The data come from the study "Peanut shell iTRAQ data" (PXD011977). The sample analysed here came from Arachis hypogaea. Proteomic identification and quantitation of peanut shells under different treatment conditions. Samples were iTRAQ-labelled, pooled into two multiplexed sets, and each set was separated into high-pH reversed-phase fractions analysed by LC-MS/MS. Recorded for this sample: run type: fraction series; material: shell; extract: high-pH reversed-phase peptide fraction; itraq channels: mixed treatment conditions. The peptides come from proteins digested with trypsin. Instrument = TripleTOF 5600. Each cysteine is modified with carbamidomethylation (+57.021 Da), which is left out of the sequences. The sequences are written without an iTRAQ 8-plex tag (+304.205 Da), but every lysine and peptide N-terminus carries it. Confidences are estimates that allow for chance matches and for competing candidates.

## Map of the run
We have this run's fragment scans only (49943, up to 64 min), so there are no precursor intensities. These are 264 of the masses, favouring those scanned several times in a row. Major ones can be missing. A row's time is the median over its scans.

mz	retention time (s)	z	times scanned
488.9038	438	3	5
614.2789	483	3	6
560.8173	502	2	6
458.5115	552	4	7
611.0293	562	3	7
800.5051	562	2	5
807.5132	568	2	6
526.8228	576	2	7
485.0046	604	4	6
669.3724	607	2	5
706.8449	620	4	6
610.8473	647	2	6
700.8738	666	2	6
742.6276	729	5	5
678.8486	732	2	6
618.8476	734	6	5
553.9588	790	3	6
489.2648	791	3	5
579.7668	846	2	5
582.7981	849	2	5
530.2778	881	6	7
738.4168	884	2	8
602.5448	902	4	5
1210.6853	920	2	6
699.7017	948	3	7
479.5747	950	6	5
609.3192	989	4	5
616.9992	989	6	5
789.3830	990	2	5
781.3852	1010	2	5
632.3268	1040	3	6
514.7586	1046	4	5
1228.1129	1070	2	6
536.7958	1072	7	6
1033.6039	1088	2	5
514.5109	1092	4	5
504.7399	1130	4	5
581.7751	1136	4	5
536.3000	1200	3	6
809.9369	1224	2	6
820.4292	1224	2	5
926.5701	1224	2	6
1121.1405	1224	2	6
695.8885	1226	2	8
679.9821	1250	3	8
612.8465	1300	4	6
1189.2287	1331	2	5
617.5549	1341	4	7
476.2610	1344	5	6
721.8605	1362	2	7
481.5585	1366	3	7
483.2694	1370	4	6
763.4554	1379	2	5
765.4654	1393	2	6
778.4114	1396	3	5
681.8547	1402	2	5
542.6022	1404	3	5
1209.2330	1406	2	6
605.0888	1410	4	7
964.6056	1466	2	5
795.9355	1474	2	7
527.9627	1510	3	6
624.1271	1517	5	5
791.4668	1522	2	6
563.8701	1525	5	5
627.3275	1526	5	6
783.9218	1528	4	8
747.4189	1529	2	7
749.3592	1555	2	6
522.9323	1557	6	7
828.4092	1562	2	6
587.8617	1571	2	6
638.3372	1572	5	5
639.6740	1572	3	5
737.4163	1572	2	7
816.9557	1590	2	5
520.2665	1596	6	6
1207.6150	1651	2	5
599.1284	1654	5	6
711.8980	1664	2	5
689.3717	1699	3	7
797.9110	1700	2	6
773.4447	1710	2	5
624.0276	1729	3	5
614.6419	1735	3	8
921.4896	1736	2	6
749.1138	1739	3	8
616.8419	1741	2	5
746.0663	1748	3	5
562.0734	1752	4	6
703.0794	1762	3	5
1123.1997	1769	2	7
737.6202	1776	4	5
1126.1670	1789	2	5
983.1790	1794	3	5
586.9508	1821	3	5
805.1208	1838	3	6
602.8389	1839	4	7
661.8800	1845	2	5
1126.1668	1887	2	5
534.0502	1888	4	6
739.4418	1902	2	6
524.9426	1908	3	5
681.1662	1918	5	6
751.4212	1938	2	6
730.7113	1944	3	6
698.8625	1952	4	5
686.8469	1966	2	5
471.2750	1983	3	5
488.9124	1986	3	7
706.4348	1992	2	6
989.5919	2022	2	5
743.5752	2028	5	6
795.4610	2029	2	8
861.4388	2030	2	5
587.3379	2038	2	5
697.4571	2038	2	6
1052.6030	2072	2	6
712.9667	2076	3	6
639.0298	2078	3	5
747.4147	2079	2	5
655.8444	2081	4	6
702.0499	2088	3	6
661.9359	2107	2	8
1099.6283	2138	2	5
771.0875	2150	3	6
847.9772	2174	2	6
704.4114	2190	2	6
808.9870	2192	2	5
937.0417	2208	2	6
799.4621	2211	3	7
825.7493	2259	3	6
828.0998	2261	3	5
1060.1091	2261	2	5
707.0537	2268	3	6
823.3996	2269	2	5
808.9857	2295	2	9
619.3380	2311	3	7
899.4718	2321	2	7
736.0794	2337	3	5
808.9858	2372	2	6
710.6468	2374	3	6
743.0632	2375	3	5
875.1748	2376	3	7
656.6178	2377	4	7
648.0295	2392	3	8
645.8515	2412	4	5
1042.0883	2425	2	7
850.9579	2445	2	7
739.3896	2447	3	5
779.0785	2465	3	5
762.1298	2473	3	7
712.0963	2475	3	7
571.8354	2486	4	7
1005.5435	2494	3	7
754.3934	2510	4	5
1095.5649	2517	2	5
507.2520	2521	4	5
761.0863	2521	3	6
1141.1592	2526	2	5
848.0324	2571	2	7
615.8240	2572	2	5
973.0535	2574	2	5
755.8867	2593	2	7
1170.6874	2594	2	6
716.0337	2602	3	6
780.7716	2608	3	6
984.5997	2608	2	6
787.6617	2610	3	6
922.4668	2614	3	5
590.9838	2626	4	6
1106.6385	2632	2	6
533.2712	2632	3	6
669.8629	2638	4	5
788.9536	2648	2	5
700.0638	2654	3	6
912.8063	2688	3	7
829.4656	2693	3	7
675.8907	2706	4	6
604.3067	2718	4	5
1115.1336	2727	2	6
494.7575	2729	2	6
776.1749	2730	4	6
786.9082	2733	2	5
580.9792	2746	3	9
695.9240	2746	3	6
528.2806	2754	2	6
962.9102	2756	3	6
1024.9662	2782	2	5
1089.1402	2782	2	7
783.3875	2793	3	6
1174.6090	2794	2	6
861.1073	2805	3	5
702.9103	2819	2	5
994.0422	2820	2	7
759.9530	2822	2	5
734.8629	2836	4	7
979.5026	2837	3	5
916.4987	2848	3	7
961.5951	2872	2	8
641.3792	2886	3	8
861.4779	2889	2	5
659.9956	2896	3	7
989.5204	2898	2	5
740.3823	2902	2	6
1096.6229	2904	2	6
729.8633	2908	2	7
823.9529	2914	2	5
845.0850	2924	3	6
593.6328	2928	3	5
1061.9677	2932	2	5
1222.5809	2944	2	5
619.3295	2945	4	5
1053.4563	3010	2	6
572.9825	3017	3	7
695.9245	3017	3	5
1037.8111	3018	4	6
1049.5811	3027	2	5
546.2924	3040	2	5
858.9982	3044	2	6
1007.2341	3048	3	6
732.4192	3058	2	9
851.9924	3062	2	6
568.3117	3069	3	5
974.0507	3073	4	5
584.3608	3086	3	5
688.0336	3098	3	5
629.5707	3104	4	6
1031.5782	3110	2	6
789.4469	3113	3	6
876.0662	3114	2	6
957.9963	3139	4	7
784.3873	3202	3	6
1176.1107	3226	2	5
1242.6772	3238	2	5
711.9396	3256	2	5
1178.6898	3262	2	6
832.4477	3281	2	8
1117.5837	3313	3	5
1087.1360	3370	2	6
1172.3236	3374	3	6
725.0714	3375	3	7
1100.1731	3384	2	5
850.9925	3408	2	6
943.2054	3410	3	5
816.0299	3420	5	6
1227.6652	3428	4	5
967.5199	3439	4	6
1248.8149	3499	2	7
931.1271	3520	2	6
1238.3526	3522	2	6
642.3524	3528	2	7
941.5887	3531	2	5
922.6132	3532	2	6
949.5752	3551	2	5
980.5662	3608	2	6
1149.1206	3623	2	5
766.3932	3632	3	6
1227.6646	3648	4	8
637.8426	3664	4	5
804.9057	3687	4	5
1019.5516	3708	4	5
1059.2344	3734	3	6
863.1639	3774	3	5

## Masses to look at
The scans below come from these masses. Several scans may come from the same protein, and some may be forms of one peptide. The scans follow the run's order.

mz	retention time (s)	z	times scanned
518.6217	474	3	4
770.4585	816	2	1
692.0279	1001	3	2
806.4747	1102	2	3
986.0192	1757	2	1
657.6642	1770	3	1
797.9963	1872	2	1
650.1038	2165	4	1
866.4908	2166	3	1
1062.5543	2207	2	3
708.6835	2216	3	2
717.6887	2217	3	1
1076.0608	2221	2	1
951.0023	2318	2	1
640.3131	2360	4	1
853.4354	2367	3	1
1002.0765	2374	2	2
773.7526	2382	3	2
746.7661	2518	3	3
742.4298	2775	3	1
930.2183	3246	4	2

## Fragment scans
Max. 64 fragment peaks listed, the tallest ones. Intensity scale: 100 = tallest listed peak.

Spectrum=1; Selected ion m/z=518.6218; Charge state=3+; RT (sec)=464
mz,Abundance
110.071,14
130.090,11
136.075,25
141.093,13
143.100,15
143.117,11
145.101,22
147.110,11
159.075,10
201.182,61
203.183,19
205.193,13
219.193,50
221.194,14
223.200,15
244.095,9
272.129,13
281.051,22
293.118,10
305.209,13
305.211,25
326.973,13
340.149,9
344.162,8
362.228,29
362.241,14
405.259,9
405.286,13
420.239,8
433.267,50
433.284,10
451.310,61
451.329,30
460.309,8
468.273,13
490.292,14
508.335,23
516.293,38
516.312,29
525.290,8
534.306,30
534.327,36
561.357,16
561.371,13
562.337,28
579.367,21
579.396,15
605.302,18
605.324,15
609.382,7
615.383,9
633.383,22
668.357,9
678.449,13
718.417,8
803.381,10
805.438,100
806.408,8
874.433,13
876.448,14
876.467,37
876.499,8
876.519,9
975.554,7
Peak identities:
- 451.310: y1 +K
- 508.335: y2 +G
- 609.382: y3 +T
- 468.273: b1 +Y
- 525.290: b2 +G
- 803.381: b4 +YN[Deamidated]
- 874.433: b5 +A
- 136.075: imm(Y)
- 305.211: whole tag
Ranked matches:
1. YGYN[Deamidated]AATGK - fairly high, 90%
Protein: RuBisCO large subunit-binding protein subunit beta (Ahy_A07g036958, A0A445CHG7)

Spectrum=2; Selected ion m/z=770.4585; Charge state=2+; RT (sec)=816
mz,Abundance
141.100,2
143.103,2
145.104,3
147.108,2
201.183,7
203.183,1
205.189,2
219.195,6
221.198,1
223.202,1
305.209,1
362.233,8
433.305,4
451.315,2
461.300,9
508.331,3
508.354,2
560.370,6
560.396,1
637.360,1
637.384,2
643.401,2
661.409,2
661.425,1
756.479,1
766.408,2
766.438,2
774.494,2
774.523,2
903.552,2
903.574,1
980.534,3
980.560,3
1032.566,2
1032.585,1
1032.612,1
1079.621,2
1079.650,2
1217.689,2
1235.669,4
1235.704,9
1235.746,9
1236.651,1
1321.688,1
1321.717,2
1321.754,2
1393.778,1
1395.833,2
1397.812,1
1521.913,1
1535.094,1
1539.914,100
Peak identities:
- 451.315: y1 +K
- 508.331: y2 +G
- 637.384: y3 +E
- 766.438: y4 +E
- 980.560: y6 +TL
- 1079.621: y7 +V
- 362.233: b1 +G
- 461.300: b2 +V
- 560.370: b3 +V
- 661.425: b4 +T
- 774.494: b5 +L
- 903.552: b6 +E
- 1032.585: b7 +E
- 643.401: b4-H2O
- 756.479: b5-H2O
- 433.305: a2
- 1539.914: precursor
- 305.209: whole tag
Ranked matches:
1. GVVTLEEGK - high, 99%
Protein: RuBisCO large subunit-binding protein subunit beta (Ahy_A07g036958, A0A445CHG7)

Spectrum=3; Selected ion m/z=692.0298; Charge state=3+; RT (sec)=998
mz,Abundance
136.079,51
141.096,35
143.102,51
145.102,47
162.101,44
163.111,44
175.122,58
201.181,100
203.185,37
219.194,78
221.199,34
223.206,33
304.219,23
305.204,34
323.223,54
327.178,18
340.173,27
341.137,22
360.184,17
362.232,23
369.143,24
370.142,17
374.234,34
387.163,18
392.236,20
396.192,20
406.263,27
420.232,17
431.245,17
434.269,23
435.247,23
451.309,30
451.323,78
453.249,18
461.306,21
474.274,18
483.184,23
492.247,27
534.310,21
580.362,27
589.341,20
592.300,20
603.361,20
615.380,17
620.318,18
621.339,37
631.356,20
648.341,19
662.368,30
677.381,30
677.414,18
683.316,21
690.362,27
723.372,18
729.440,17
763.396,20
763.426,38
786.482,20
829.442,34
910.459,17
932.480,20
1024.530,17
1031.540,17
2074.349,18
Peak identities: none
Ranked matches: no reliable match

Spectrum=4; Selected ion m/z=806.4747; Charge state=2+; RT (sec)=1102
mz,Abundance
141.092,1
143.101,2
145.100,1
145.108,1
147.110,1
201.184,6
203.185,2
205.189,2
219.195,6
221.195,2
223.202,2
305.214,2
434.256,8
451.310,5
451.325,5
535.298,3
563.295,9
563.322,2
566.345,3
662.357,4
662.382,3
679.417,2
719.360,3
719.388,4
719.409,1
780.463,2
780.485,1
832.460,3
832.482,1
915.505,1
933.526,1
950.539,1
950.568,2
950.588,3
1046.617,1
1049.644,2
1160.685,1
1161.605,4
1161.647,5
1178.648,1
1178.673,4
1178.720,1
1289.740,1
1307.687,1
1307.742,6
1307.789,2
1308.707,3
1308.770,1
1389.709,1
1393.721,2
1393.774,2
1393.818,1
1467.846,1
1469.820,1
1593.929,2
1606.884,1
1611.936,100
Peak identities:
- 451.325: y1 +K
- 566.345: y2 +D
- 679.417: y3 +L
- 780.485: y4 +T
- 950.588: y6 +GL
- 1049.644: y7 +V
- 1178.673: y8 +E
- 434.256: b1 +E
- 563.295: b2 +E
- 662.357: b3 +V
- 719.388: b4 +G
- 832.482: b5 +L
- 933.526: b6 +T
- 1046.617: b7 +L
- 1161.647: b8 +D
- 1160.685: y8-H2O
- 915.505: b6-H2O
- 535.298: a2
- 1611.936: precursor
- 305.214: whole tag
Ranked matches:
1. EEVGLTLDK - high, 99%
Protein: RuBisCO large subunit-binding protein subunit beta (Ahy_A07g036958, A0A445CHG7)

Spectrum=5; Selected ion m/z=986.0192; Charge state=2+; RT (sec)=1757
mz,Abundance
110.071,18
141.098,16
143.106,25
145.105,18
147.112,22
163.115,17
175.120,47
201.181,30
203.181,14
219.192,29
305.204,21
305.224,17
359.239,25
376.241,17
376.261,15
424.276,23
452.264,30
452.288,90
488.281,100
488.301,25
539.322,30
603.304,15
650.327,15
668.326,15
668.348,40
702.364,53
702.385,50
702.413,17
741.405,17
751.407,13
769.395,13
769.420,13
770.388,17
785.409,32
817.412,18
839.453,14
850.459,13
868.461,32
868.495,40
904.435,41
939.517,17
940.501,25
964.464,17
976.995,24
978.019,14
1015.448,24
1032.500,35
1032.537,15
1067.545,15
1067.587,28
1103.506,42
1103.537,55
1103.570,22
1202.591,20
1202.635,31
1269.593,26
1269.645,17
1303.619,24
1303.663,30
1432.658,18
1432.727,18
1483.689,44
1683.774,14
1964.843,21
Peak identities:
- 175.120: y1 +R
- 359.239: y3 +AL
- 488.281: y4 +E
- 603.304: y5 +D
- 702.385: y6 +V
- 817.412: y7 +D
- 904.435: y8 +S
- 1032.500: y9 +Q
- 1103.537: y10 +A
- 1202.591: y11 +V
- 1303.663: y12 +T
- 452.288: b1 +F
- 539.322: b2 +S
- 668.348: b3 +E
- 769.395: b4 +T
- 868.461: b5 +V
- 939.517: b6 +A
- 1067.587: b7 +Q
- 1269.645: b9 +SD
- 1683.774: b13
- 751.407: b4-H2O
- 850.459: b5-H2O
- 976.995: precursor-H2O²⁺
Ranked matches:
1. FSETVAQSDVDEALR - high, 99%
Protein: DNA replication licensing factor MCM7 (Ahy_A06g027112, A0A445CMT0)

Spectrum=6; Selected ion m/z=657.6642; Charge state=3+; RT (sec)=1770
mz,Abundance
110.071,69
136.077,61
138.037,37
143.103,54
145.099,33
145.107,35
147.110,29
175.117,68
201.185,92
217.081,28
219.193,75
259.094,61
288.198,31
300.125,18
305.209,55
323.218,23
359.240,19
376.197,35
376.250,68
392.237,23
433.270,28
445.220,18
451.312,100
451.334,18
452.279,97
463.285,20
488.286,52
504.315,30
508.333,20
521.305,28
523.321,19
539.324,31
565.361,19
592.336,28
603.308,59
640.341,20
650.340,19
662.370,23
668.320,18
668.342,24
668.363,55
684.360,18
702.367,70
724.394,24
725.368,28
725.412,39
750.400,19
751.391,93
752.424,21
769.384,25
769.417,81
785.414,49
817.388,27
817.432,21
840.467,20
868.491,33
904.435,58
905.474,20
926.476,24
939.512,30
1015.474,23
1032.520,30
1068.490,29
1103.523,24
The same neutral mass as scan 5, at another charge and at about the same time. Shared peaks include that scan's b3, b6, y1, y3, y4, y5, y8 and y10.
Peak identities:
- 175.117: y1 +R
- 288.198: y2 +L
- 359.240: y3 +A
- 488.286: y4 +E
- 603.308: y5 +D
- 702.367: y6 +V
- 904.435: y8 +SD
- 1103.523: y10 +AQ
- 452.279: b1 +F
- 668.363: b3 +SE
- 769.417: b4 +T
- 939.512: b6 +VA
- 684.360: y6-H2O
- 1015.474: y9-NH3
- 521.305: b2-H2O
- 650.340: b3-H2O
- 751.391: b4-H2O
Ranked matches:
1. FSETVAQSDVDEALR - high, 99%
Protein: DNA replication licensing factor MCM7 (Ahy_A06g027112, A0A445CMT0)

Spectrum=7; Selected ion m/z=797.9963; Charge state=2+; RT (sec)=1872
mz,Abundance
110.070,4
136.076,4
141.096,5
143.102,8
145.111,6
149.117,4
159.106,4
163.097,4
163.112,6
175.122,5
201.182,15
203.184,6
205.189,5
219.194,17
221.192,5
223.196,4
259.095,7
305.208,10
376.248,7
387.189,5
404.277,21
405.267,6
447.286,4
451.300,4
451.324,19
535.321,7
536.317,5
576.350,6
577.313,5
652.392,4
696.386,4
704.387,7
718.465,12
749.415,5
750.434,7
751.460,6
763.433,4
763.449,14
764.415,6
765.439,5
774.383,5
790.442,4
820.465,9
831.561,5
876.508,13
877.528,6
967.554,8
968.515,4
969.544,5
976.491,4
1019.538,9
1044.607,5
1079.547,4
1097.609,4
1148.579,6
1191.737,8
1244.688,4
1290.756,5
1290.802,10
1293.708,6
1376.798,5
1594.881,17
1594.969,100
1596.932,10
Peak identities:
- 451.324: y1 +K
- 718.465: y4 +PAV
- 831.561: y5 +L
- 404.277: b1 +V
- 535.321: b2 +M
- 763.433: b4 +LD
- 876.508: b5 +L
- 1044.607: b7 +PA
Ranked matches:
1. VMLDLPAVK as its M+1 isotope - high, 99%
Protein: Protein argonaute (Ahy_B03g068595, A0A445AA76)

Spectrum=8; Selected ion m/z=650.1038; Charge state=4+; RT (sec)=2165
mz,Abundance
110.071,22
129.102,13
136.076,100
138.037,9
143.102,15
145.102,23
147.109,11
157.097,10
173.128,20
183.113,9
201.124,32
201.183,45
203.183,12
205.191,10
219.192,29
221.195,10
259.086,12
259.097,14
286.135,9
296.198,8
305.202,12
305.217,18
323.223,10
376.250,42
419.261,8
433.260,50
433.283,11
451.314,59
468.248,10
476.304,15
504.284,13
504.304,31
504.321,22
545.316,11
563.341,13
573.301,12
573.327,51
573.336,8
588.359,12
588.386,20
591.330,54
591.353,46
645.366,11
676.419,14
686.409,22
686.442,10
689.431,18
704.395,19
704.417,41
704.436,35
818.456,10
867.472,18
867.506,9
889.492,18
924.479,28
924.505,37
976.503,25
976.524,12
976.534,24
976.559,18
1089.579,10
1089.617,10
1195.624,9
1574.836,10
Peak identities:
- 451.314: y1 +K
- 588.386: y2 +H
- 689.431: y3 +T
- 818.456: y4 +E
- 889.492: y5 +A
- 976.534: y6 +S
- 1089.617: y7 +L
- 545.316: y7²⁺
- 645.366: y9²⁺ +SL
- 1574.836: y12 +GDL
- 376.250: b1 +A
- 433.260: b2 +G
- 504.304: b3 +A
- 591.330: b4 +S
- 704.417: b5 +L
- 867.472: b6 +Y
- 924.505: b7 +G
- 1195.624: b10 +VGD
- 573.327: b4-H2O
- 686.409: b5-H2O
- 476.304: a3
- 563.341: a4
- 129.102: int(GV-CO)
- 157.097: int(GV)
- 173.128: int(SL-CO)
- 183.113: int(SL-H2O)
- 201.124: int(SL)
- 110.071: imm(H)
- 136.076: imm(Y)
Ranked matches:
1. AGASLYGVGDLSLLSAETHK - high, 99%
Protein: Peptidase S9 prolyl oligopeptidase catalytic domain-containing protein (Ahy_A01g004744, A0A445EWZ1)

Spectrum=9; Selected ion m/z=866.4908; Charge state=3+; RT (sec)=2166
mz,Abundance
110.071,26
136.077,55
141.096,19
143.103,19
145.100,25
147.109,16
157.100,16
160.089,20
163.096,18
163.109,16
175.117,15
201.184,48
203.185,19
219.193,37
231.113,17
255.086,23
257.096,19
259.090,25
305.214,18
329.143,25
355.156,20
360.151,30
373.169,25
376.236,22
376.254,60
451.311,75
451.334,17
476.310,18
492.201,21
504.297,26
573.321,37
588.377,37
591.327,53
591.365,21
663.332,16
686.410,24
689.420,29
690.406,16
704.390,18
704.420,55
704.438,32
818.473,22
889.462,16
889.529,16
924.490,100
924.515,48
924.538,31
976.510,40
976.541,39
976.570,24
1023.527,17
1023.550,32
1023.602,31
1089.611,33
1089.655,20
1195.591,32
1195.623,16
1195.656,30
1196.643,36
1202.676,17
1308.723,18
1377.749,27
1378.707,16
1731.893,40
The same neutral mass as scan 8, in a different charge state and at about the same time. Shared peaks include scan 8's b7, b10, y1, y2, y3, y4, y6 and y7.
Peak identities:
- 451.311: y1 +K
- 588.377: y2 +H
- 689.420: y3 +T
- 818.473: y4 +E
- 976.541: y6 +SA
- 1089.611: y7 +L
- 376.254: b1 +A
- 704.420: b5
- 924.515: b7 +YG
- 1195.623: b10 +VGD
- 1308.723: b11 +L
- 573.321: b4-H2O
- 686.410: b5-H2O
- 1377.749: b12-H2O
- 476.310: a3
- 329.143: int(GVGD)
- 373.169: int(GDLS)
- 110.071: imm(H)
- 136.077: imm(Y)
- 305.214: whole tag
Ranked matches:
1. AGASLYGVGDLSLLSAETHK - high, 99%
Protein: Peptidase S9 prolyl oligopeptidase catalytic domain-containing protein (Ahy_A01g004744, A0A445EWZ1)

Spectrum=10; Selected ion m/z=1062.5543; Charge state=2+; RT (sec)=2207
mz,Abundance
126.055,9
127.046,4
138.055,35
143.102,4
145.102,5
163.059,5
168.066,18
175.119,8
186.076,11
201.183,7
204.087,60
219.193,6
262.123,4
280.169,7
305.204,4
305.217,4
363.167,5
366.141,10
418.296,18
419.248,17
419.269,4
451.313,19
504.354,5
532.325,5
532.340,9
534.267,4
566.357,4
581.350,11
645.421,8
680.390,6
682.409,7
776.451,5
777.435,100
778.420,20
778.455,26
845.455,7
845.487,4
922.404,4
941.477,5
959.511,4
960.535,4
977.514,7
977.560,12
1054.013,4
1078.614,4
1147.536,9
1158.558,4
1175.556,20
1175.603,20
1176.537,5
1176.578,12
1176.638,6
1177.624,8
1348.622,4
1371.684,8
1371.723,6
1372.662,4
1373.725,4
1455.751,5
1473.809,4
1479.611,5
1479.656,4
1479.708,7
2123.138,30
Peak identities:
- 175.119: y1 +R
- 534.267: y4 +LMD
- 922.404: y7 +MQE
- 1147.536: y9 +PQ
- 1348.622: y11 +SN
- 1479.656: y12 +M
- 419.248: b1 +N
- 532.340: b2 +L
- 645.421: b3 +I
- 776.451: b4 +M
- 845.487: b5-H2O
- 959.511: b6-H2O
- 504.354: a2
- 1054.013: precursor-NH3²⁺
Ranked matches:
1. NLIMSNPQMQELMDR - fairly high, 90%
Protein: Ubiquitin domain-containing protein (Ahy_A01g003876, A0A445EU36)

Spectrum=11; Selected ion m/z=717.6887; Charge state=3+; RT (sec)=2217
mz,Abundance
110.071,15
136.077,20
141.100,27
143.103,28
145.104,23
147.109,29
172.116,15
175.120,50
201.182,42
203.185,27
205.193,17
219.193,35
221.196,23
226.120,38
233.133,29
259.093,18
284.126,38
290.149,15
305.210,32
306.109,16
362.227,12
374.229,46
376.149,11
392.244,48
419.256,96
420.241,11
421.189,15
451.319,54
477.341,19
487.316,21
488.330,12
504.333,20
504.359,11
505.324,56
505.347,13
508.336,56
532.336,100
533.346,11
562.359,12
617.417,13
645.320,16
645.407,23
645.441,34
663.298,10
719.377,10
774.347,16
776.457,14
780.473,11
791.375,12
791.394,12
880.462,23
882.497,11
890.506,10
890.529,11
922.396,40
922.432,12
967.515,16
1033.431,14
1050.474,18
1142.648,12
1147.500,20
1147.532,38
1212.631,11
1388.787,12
Peak identities:
- 175.120: y1 +R
- 290.149: y2 +D
- 421.189: y3 +M
- 791.375: y6 +QEL
- 922.396: y7 +M
- 1050.474: y8 +Q
- 1147.532: y9 +P
- 419.256: b1 +N
- 532.336: b2 +L
- 776.457: b4 +IM
- 890.506: b5 +N
- 774.347: y6-NH3
- 1033.431: y8-NH3
- 1212.631: b8-NH3
- 617.417: a3
Ranked matches:
1. NLIMNNPQMQELMDR - high, 99%
Protein: a variant or close relative of Ubiquitin domain-containing protein (Ahy_A01g003876, A0A445EU36)

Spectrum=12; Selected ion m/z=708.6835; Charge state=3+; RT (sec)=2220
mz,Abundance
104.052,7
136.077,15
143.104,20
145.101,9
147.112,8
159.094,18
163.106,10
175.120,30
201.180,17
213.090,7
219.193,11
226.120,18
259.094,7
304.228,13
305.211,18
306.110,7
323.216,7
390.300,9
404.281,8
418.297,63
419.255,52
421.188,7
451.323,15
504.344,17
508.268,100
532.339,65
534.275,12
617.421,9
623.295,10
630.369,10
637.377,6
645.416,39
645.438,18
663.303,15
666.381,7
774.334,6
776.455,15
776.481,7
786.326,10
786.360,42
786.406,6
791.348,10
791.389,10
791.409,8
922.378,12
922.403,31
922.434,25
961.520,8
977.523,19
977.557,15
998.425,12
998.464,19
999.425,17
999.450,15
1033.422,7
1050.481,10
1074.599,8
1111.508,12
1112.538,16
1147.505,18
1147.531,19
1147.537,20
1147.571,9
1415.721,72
The same neutral mass as scan 10, at another charge and at about the same time. The peaks in common include scan 10's b1, b2, b3, b4, y1, y4, y7 and y9.
Peak identities:
- 175.120: y1 +R
- 421.188: y3 +MD
- 534.275: y4 +L
- 663.303: y5 +E
- 922.403: y7 +MQ
- 1050.481: y8 +Q
- 1147.531: y9 +P
- 419.255: b1 +N
- 532.339: b2 +L
- 645.416: b3 +I
- 776.455: b4 +M
- 977.523: b6 +SN
- 1074.599: b7 +P
- 774.334: y6-NH3
- 504.344: a2
- 617.421: a3
- 104.052: imm(M)
- 305.211: whole tag
Ranked matches:
1. NLIMSNPQMQELMDR - high, 99%
Protein: Ubiquitin domain-containing protein (Ahy_A01g003876, A0A445EU36)

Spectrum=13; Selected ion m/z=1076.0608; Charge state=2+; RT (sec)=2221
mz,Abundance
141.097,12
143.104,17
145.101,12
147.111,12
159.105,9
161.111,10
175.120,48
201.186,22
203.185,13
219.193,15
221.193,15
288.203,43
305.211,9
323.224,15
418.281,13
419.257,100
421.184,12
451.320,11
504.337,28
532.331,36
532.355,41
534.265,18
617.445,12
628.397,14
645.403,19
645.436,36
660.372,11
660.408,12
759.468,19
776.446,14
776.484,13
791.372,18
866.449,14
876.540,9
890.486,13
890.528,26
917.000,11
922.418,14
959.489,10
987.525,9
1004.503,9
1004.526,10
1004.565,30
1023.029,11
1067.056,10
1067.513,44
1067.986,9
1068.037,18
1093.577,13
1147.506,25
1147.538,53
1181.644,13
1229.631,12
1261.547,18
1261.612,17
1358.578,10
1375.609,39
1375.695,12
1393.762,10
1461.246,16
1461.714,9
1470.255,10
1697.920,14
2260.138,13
The same neutral mass as scan 11, at another charge and at about the same time. Recurring here: that scan's b1, b2, y1, y3, y6 and y9.
Peak identities:
- 175.120: y1 +R
- 421.184: y3 +MD
- 534.265: y4 +L
- 791.372: y6 +QE
- 922.418: y7 +M
- 1147.538: y9 +PQ
- 1261.547: y10 +N
- 1375.609: y11 +N
- 419.257: b1 +N
- 532.331: b2 +L
- 645.436: b3 +I
- 1004.565: b6 +MNN
- 1358.578: y11-NH3
- 628.397: b3-NH3
- 987.525: b6-NH3
- 504.337: a2
- 1067.513: precursor-NH3²⁺
- 305.211: whole tag
Ranked matches:
1. NLIMNNPQMQELMDR - high, 99%
Protein: a variant or close relative of Ubiquitin domain-containing protein (Ahy_A01g003876, A0A445EU36)

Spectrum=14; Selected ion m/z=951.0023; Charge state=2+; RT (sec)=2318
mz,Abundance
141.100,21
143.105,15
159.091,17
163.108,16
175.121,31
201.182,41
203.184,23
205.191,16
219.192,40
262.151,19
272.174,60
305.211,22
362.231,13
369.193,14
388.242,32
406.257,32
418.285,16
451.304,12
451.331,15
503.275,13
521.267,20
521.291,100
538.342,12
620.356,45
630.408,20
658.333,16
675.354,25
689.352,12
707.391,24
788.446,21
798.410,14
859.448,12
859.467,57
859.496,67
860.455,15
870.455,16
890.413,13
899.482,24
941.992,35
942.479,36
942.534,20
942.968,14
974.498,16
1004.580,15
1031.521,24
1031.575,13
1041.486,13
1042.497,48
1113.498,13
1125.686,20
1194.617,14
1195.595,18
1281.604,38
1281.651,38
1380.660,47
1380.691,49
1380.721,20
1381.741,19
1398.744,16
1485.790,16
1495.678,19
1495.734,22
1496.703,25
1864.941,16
Peak identities:
- 175.121: y1 +R
- 262.151: y2 +S
- 675.354: y5 +NWI
- 788.446: y6 +L
- 859.467: y7 +A
- 974.498: y8 +D
- 1031.521: y9 +G
- 1281.604: y11 +SY
- 1380.691: y12 +V
- 1495.734: y13 +D
- 406.257: b1 +T
- 521.291: b2 +D
- 620.356: b3 +V
- 707.391: b4 +S
- 870.455: b5 +Y
- 1042.497: b7 +GD
- 658.333: y5-NH3
- 503.275: b2-H2O
- 941.992: precursor-H2O²⁺
- 942.479: precursor-NH3²⁺
- 159.091: imm(W)
- 305.211: whole tag
Ranked matches:
1. TDVSYGDALNWISR - high, 99%
Protein: DNA replication licensing factor MCM7 (Ahy_A06g027112, A0A445CMT0)

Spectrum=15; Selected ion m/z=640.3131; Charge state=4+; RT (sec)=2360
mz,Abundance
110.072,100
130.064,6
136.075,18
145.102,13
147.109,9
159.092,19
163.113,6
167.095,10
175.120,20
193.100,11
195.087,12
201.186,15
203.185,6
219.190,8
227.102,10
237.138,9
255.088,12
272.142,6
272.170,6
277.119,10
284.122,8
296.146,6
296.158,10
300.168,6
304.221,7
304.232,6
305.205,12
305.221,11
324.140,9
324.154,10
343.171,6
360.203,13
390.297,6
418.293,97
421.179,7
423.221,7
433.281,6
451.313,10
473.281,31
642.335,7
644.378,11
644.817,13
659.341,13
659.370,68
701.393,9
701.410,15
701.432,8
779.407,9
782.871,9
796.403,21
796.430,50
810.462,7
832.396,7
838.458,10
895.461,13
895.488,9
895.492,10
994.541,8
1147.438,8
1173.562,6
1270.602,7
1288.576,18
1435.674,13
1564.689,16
Peak identities:
- 175.120: y1 +R
- 360.203: y3 +AN
- 473.281: y4 +L
- 659.370: y5 +W
- 796.430: y6 +H
- 895.488: y7 +V
- 994.541: y8 +V
- 418.293: b1 +L
- 701.410: b4 +PEG
- 838.458: b5 +H
- 895.492: b6 +G
- 1173.562: b8 +YD
- 644.817: b9²⁺ +D
- 1435.674: b10 +F
- 782.871: b11²⁺ +E
- 832.396: b12²⁺ +V
- 343.171: y3-NH3
- 642.335: y5-NH3
- 779.407: y6-NH3
- 1270.602: b9-H2O
- 390.297: a1
- 195.087: int(GH)
- 227.102: int(PE)
- 277.119: int(FE)
- 284.122: int(PEG)
- 300.168: int(WL)
- 421.179: int(PEGH)
- 110.072: imm(H)
- 136.075: imm(Y)
- 159.092: imm(W)
Ranked matches:
1. LPEGHGYDDFEVVHWLANR - high, 99%
Protein: Aminotransferase class I/classII large domain-containing protein (Ahy_A09g046612, A0A445BQ95)

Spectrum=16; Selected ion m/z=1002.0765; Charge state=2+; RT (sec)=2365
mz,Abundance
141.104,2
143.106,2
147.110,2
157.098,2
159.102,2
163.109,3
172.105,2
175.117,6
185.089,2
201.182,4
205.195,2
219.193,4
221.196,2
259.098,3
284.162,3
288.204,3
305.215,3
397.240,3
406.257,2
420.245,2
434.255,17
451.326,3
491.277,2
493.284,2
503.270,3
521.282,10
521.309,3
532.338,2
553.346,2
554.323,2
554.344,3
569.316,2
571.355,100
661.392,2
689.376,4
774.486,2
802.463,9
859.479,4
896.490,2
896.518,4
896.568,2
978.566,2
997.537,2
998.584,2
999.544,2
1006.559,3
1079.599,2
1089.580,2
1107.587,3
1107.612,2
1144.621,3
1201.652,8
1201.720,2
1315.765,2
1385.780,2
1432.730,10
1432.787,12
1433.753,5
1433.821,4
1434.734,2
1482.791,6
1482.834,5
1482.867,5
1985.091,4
Peak identities:
- 175.117: y1 +R
- 288.204: y2 +L
- 571.355: y5 +PSV
- 896.518: y8 +PLD
- 1144.621: y10 +FT
- 1201.652: y11 +G
- 1385.780: y13 +AL
- 1482.834: y14 +P
- 434.255: b1 +E
- 521.282: b2 +S
- 689.376: b4 +PA
- 802.463: b5 +L
- 859.479: b6 +G
- 1006.559: b7 +F
- 1107.587: b8 +T
- 1432.787: b11 +PLD
- 553.346: y5-H2O
- 554.323: y5-NH3
- 503.270: b2-H2O
- 1089.580: b8-H2O
- 406.257: a1
- 493.284: a2
- 1079.599: a8
- 284.162: int(PSV)
Ranked matches:
1. ESPALGFTPLDPSVLR - high, 99%
Protein: DNA replication licensing factor MCM7 (Ahy_A06g027112, A0A445CMT0)

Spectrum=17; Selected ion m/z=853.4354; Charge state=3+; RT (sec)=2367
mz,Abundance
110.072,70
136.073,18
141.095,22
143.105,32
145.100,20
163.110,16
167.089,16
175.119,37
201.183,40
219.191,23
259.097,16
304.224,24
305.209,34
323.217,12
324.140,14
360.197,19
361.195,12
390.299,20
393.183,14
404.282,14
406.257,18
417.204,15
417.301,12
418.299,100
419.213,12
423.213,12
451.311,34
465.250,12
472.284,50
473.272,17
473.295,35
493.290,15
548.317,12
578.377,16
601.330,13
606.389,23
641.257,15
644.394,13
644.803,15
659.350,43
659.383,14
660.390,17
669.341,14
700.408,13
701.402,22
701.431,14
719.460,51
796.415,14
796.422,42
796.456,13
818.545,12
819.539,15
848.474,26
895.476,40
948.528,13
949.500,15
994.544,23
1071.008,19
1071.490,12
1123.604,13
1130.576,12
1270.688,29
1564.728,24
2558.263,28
The same neutral mass as scan 15, in a different charge state and at about the same time. Shared peaks include scan 15's b1, b4, b6, b9²⁺, y1, y3, y6 and y8.
Peak identities:
- 175.119: y1 +R
- 360.197: y3 +AN
- 659.350: y5 +WL
- 796.422: y6 +H
- 994.544: y8 +VV
- 1123.604: y9 +E
- 1270.688: y10 +F
- 1071.008: y18²⁺
- 418.299: b1 +L
- 644.394: b3 +PE
- 701.402: b4 +G
- 895.476: b6 +HG
- 644.803: b9²⁺ +YDD
- 1564.728: b11 +FE
- 390.299: a1
- 2558.263: precursor
- 423.213: int(VHW)
- 110.072: imm(H)
- 136.073: imm(Y)
Ranked matches:
1. LPEGHGYDDFEVVHWLANR - high, 99%
Protein: Aminotransferase class I/classII large domain-containing protein (Ahy_A09g046612, A0A445BQ95)

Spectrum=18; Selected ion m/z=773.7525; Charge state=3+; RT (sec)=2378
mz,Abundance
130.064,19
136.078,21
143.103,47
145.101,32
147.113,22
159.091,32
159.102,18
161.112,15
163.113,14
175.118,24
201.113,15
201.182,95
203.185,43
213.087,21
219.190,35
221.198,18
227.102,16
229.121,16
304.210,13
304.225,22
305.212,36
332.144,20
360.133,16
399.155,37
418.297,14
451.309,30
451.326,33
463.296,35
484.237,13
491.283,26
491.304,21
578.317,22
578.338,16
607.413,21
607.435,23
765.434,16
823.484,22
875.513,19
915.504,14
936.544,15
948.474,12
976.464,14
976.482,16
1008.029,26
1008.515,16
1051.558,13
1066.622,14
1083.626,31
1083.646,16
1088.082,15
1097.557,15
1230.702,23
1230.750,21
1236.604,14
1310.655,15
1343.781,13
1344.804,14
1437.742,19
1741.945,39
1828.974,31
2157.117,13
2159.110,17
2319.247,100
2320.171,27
Peak identities:
- 451.326: y1 +K
- 607.413: y2 +R
- 304.210: y2²⁺
- 823.484: y4 +TD
- 1083.646: y6 +FI
- 1230.702: y7 +F
- 1343.781: y8 +L
- 765.434: y10²⁺ +GE
- 1741.945: y12 +PD
- 1828.974: y13 +S
- 491.283: b1 +W
- 578.317: b2 +S
- 976.464: b6
- 1236.604: b8 +LF
- 1066.622: y6-NH3
- 463.296: a1
- 2319.247: precursor
- 159.091: imm(W)
Ranked matches:
1. WSPDGELFFITDRK - high, 99%
Protein: Peptidase S9 prolyl oligopeptidase catalytic domain-containing protein (Ahy_A01g004744, A0A445EWZ1)

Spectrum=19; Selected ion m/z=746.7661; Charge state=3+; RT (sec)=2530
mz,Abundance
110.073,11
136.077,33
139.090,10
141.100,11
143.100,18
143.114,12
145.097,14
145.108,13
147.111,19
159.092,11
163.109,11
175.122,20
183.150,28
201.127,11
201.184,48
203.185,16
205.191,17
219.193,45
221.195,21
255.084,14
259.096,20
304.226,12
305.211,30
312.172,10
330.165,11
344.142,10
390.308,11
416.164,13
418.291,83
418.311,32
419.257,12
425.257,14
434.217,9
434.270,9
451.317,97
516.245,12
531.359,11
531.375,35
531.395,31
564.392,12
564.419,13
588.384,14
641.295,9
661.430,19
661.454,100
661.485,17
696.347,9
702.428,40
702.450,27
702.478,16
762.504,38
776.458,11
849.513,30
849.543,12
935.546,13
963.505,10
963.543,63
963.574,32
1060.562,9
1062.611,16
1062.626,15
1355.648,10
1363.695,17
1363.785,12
Peak identities:
- 451.317: y1 +K
- 564.392: y2 +I
- 661.454: y3 +P
- 762.504: y4 +T
- 418.291: b1 +L
- 531.375: b2 +I
- 702.450: b4 +GN
- 849.513: b5 +F
- 963.543: b6 +N
- 1062.626: b7 +V
- 1363.695: b10 +ADD
- 390.308: a1
- 330.165: int(DIT)
- 344.142: int(DDI)
- 305.211: whole tag
Ranked matches:
1. LIGNFNVADDITPIK - high, 99%
Protein: Peptidase S9 prolyl oligopeptidase catalytic domain-containing protein (Ahy_A01g004744, A0A445EWZ1)

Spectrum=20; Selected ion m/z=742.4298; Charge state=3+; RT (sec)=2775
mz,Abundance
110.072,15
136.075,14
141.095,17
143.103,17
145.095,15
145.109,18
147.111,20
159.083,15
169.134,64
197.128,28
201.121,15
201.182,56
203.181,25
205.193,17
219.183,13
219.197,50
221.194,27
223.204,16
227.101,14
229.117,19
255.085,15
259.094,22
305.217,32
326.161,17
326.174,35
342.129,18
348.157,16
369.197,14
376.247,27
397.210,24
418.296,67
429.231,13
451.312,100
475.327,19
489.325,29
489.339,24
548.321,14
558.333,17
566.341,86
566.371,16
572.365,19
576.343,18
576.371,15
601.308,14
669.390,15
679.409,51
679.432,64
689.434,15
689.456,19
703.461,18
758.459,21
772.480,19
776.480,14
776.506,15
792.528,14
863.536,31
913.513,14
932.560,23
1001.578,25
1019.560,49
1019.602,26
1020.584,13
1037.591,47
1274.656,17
Peak identities:
- 451.312: y1 +K
- 566.341: y2 +D
- 679.432: y3 +L
- 792.528: y4 +I
- 863.536: y5 +A
- 418.296: b1 +L
- 489.339: b2 +A
- 576.371: b3 +S
- 689.456: b4 +L
- 776.480: b5 +S
- 1037.591: b8 +SSS
- 758.459: b5-H2O
- 1019.560: b8-H2O
- 326.174: int(PVE)
- 397.210: int(PVEA)
Ranked matches:
1. LASLSSSSPVEAILDK - high, 99%
Protein: Serine/threonine-protein phosphatase 6 regulatory subunit (Ahy_B08g094070, A0A444Y7X4)

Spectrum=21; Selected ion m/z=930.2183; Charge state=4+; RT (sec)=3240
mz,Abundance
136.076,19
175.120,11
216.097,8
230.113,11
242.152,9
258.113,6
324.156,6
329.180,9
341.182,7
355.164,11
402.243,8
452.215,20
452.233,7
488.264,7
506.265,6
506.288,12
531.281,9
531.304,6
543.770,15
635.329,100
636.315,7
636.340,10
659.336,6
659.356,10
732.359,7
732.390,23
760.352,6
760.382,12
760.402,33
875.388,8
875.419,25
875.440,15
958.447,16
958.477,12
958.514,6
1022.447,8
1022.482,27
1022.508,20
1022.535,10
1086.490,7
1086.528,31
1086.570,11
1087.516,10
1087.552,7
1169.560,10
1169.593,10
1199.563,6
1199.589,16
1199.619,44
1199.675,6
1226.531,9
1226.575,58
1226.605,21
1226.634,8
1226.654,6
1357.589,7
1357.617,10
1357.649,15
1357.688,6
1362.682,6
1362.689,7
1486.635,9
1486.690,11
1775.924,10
Peak identities:
- 175.120: y1 +R
- 402.243: y3 +NI
- 531.281: y4 +E
- 659.356: y5 +Q
- 760.402: y6 +T
- 875.419: y7 +D
- 1022.482: y8 +F
- 1169.560: y9 +F
- 1226.575: y10 +G
- 1357.617: y11 +M
- 1486.690: y12 +E
- 506.288: b2 +SN
- 635.329: b3 +E
- 732.390: b4 +P
- 958.477: b6 +PE
- 1086.528: b7 +Q
- 1199.619: b8 +L
- 1362.682: b9 +Y
- 1775.924: b13
- 216.097: int(SQ)
- 230.113: int(TQ)
- 242.152: int(QL)
- 324.156: int(EPP)
- 329.180: int(QLS)
- 452.215: int(PPEQ)
- 136.076: imm(Y)
Ranked matches:
1. SNEPPEQLYATQLSQLQEMGFFDTQENIR - high, 99%
Protein: Ubiquitin domain-containing protein (Ahy_A01g003876, A0A445EU36)

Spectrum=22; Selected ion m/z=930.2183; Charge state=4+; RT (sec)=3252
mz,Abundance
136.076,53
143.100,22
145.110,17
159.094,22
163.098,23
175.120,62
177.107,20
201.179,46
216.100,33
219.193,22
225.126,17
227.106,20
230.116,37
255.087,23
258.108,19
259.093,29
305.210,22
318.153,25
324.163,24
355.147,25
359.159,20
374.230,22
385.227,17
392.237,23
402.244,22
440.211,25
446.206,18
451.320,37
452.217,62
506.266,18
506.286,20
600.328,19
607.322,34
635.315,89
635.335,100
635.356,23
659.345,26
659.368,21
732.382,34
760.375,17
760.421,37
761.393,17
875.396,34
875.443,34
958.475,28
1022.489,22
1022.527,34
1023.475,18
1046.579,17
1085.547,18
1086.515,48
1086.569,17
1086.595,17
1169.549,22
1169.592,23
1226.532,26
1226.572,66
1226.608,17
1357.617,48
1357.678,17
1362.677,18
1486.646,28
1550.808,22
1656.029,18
Same precursor as scan 21 and at about the same time. The peaks in common include that scan's b9, y1, y3, y5, y8, y9, y10 and y11.
Peak identities:
- 175.120: y1 +R
- 402.244: y3 +NI
- 659.345: y5 +QE
- 1022.489: y8 +FDT
- 1169.549: y9 +F
- 1226.572: y10 +G
- 1357.617: y11 +M
- 1486.646: y12 +E
- 506.286: b2 +SN
- 635.335: b3 +E
- 732.382: b4 +P
- 958.475: b6 +PE
- 1362.677: b9 +QLY
- 136.076: imm(Y)
- 305.210: whole tag
Ranked matches:
1. SNEPPEQLYATQLSQLQEMGFFDTQENIR - fairly high, 90%
Protein: Ubiquitin domain-containing protein (Ahy_A01g003876, A0A445EU36)

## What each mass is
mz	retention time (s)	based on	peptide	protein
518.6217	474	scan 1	YGYN[Deamidated]AATGK	RuBisCO large subunit-binding protein subunit beta (A0A445CHG7)
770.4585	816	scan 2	GVVTLEEGK	RuBisCO large subunit-binding protein subunit beta (A0A445CHG7)
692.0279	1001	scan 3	no label	-
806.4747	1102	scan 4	EEVGLTLDK	RuBisCO large subunit-binding protein subunit beta (A0A445CHG7)
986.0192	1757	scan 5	FSETVAQSDVDEALR	DNA replication licensing factor MCM7 (A0A445CMT0)
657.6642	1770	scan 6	FSETVAQSDVDEALR	DNA replication licensing factor MCM7 (A0A445CMT0)
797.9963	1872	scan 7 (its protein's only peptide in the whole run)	VMLDLPAVK as its M+1 isotope	Protein argonaute (A0A445AA76) (rests on one peptide)
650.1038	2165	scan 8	AGASLYGVGDLSLLSAETHK	Peptidase S9 prolyl oligopeptidase catalytic domain-containing protein (A0A445EWZ1)
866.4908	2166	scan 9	AGASLYGVGDLSLLSAETHK	Peptidase S9 prolyl oligopeptidase catalytic domain-containing protein (A0A445EWZ1)
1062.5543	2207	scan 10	NLIMSNPQMQELMDR	Ubiquitin domain-containing protein (A0A445EU36)
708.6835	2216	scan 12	NLIMSNPQMQELMDR	Ubiquitin domain-containing protein (A0A445EU36)
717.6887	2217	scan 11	NLIMNNPQMQELMDR	a variant or close relative of Ubiquitin domain-containing protein (A0A445EU36)
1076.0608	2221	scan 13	NLIMNNPQMQELMDR	a variant or close relative of Ubiquitin domain-containing protein (A0A445EU36)
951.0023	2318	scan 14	TDVSYGDALNWISR	DNA replication licensing factor MCM7 (A0A445CMT0)
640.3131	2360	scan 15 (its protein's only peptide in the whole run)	LPEGHGYDDFEVVHWLANR	Aminotransferase class I/classII large domain-containing protein (A0A445BQ95) (rests on one peptide)
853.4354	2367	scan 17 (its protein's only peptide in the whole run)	LPEGHGYDDFEVVHWLANR	Aminotransferase class I/classII large domain-containing protein (A0A445BQ95) (rests on one peptide)
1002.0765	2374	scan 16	ESPALGFTPLDPSVLR	DNA replication licensing factor MCM7 (A0A445CMT0)
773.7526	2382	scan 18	WSPDGELFFITDRK	Peptidase S9 prolyl oligopeptidase catalytic domain-containing protein (A0A445EWZ1)
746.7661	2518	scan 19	LIGNFNVADDITPIK	Peptidase S9 prolyl oligopeptidase catalytic domain-containing protein (A0A445EWZ1)
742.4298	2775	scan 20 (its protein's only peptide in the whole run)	LASLSSSSPVEAILDK	Serine/threonine-protein phosphatase 6 regulatory subunit (A0A444Y7X4) (rests on one peptide)
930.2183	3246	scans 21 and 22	SNEPPEQLYATQLSQLQEMGFFDTQENIR	Ubiquitin domain-containing protein (A0A445EU36)

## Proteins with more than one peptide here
- Scans 1, 2 and 4: 3 peptides of RuBisCO large subunit-binding protein subunit beta (Ahy_A07g036958, A0A445CHG7). These scans cover residues 229-237, 359-367 and 535-543 of its 602 residues.
- Scans 5, 6, 14 and 16: 3 peptides of DNA replication licensing factor MCM7 (Ahy_A06g027112, A0A445CMT0). These scans cover residues 1135-1150, 1212-1226 and 1265-1278 of its 1312 residues.
- Scans 8, 9, 18 and 19: 3 peptides of Peptidase S9 prolyl oligopeptidase catalytic domain-containing protein (Ahy_A01g004744, A0A445EWZ1). These scans cover residues 41-54, 334-353 and 447-461 of its 467 residues.
- Scans 10, 11, 12, 13, 21 and 22: 3 peptides of Ubiquitin domain-containing protein (Ahy_A01g003876, A0A445EU36) or of its close relatives.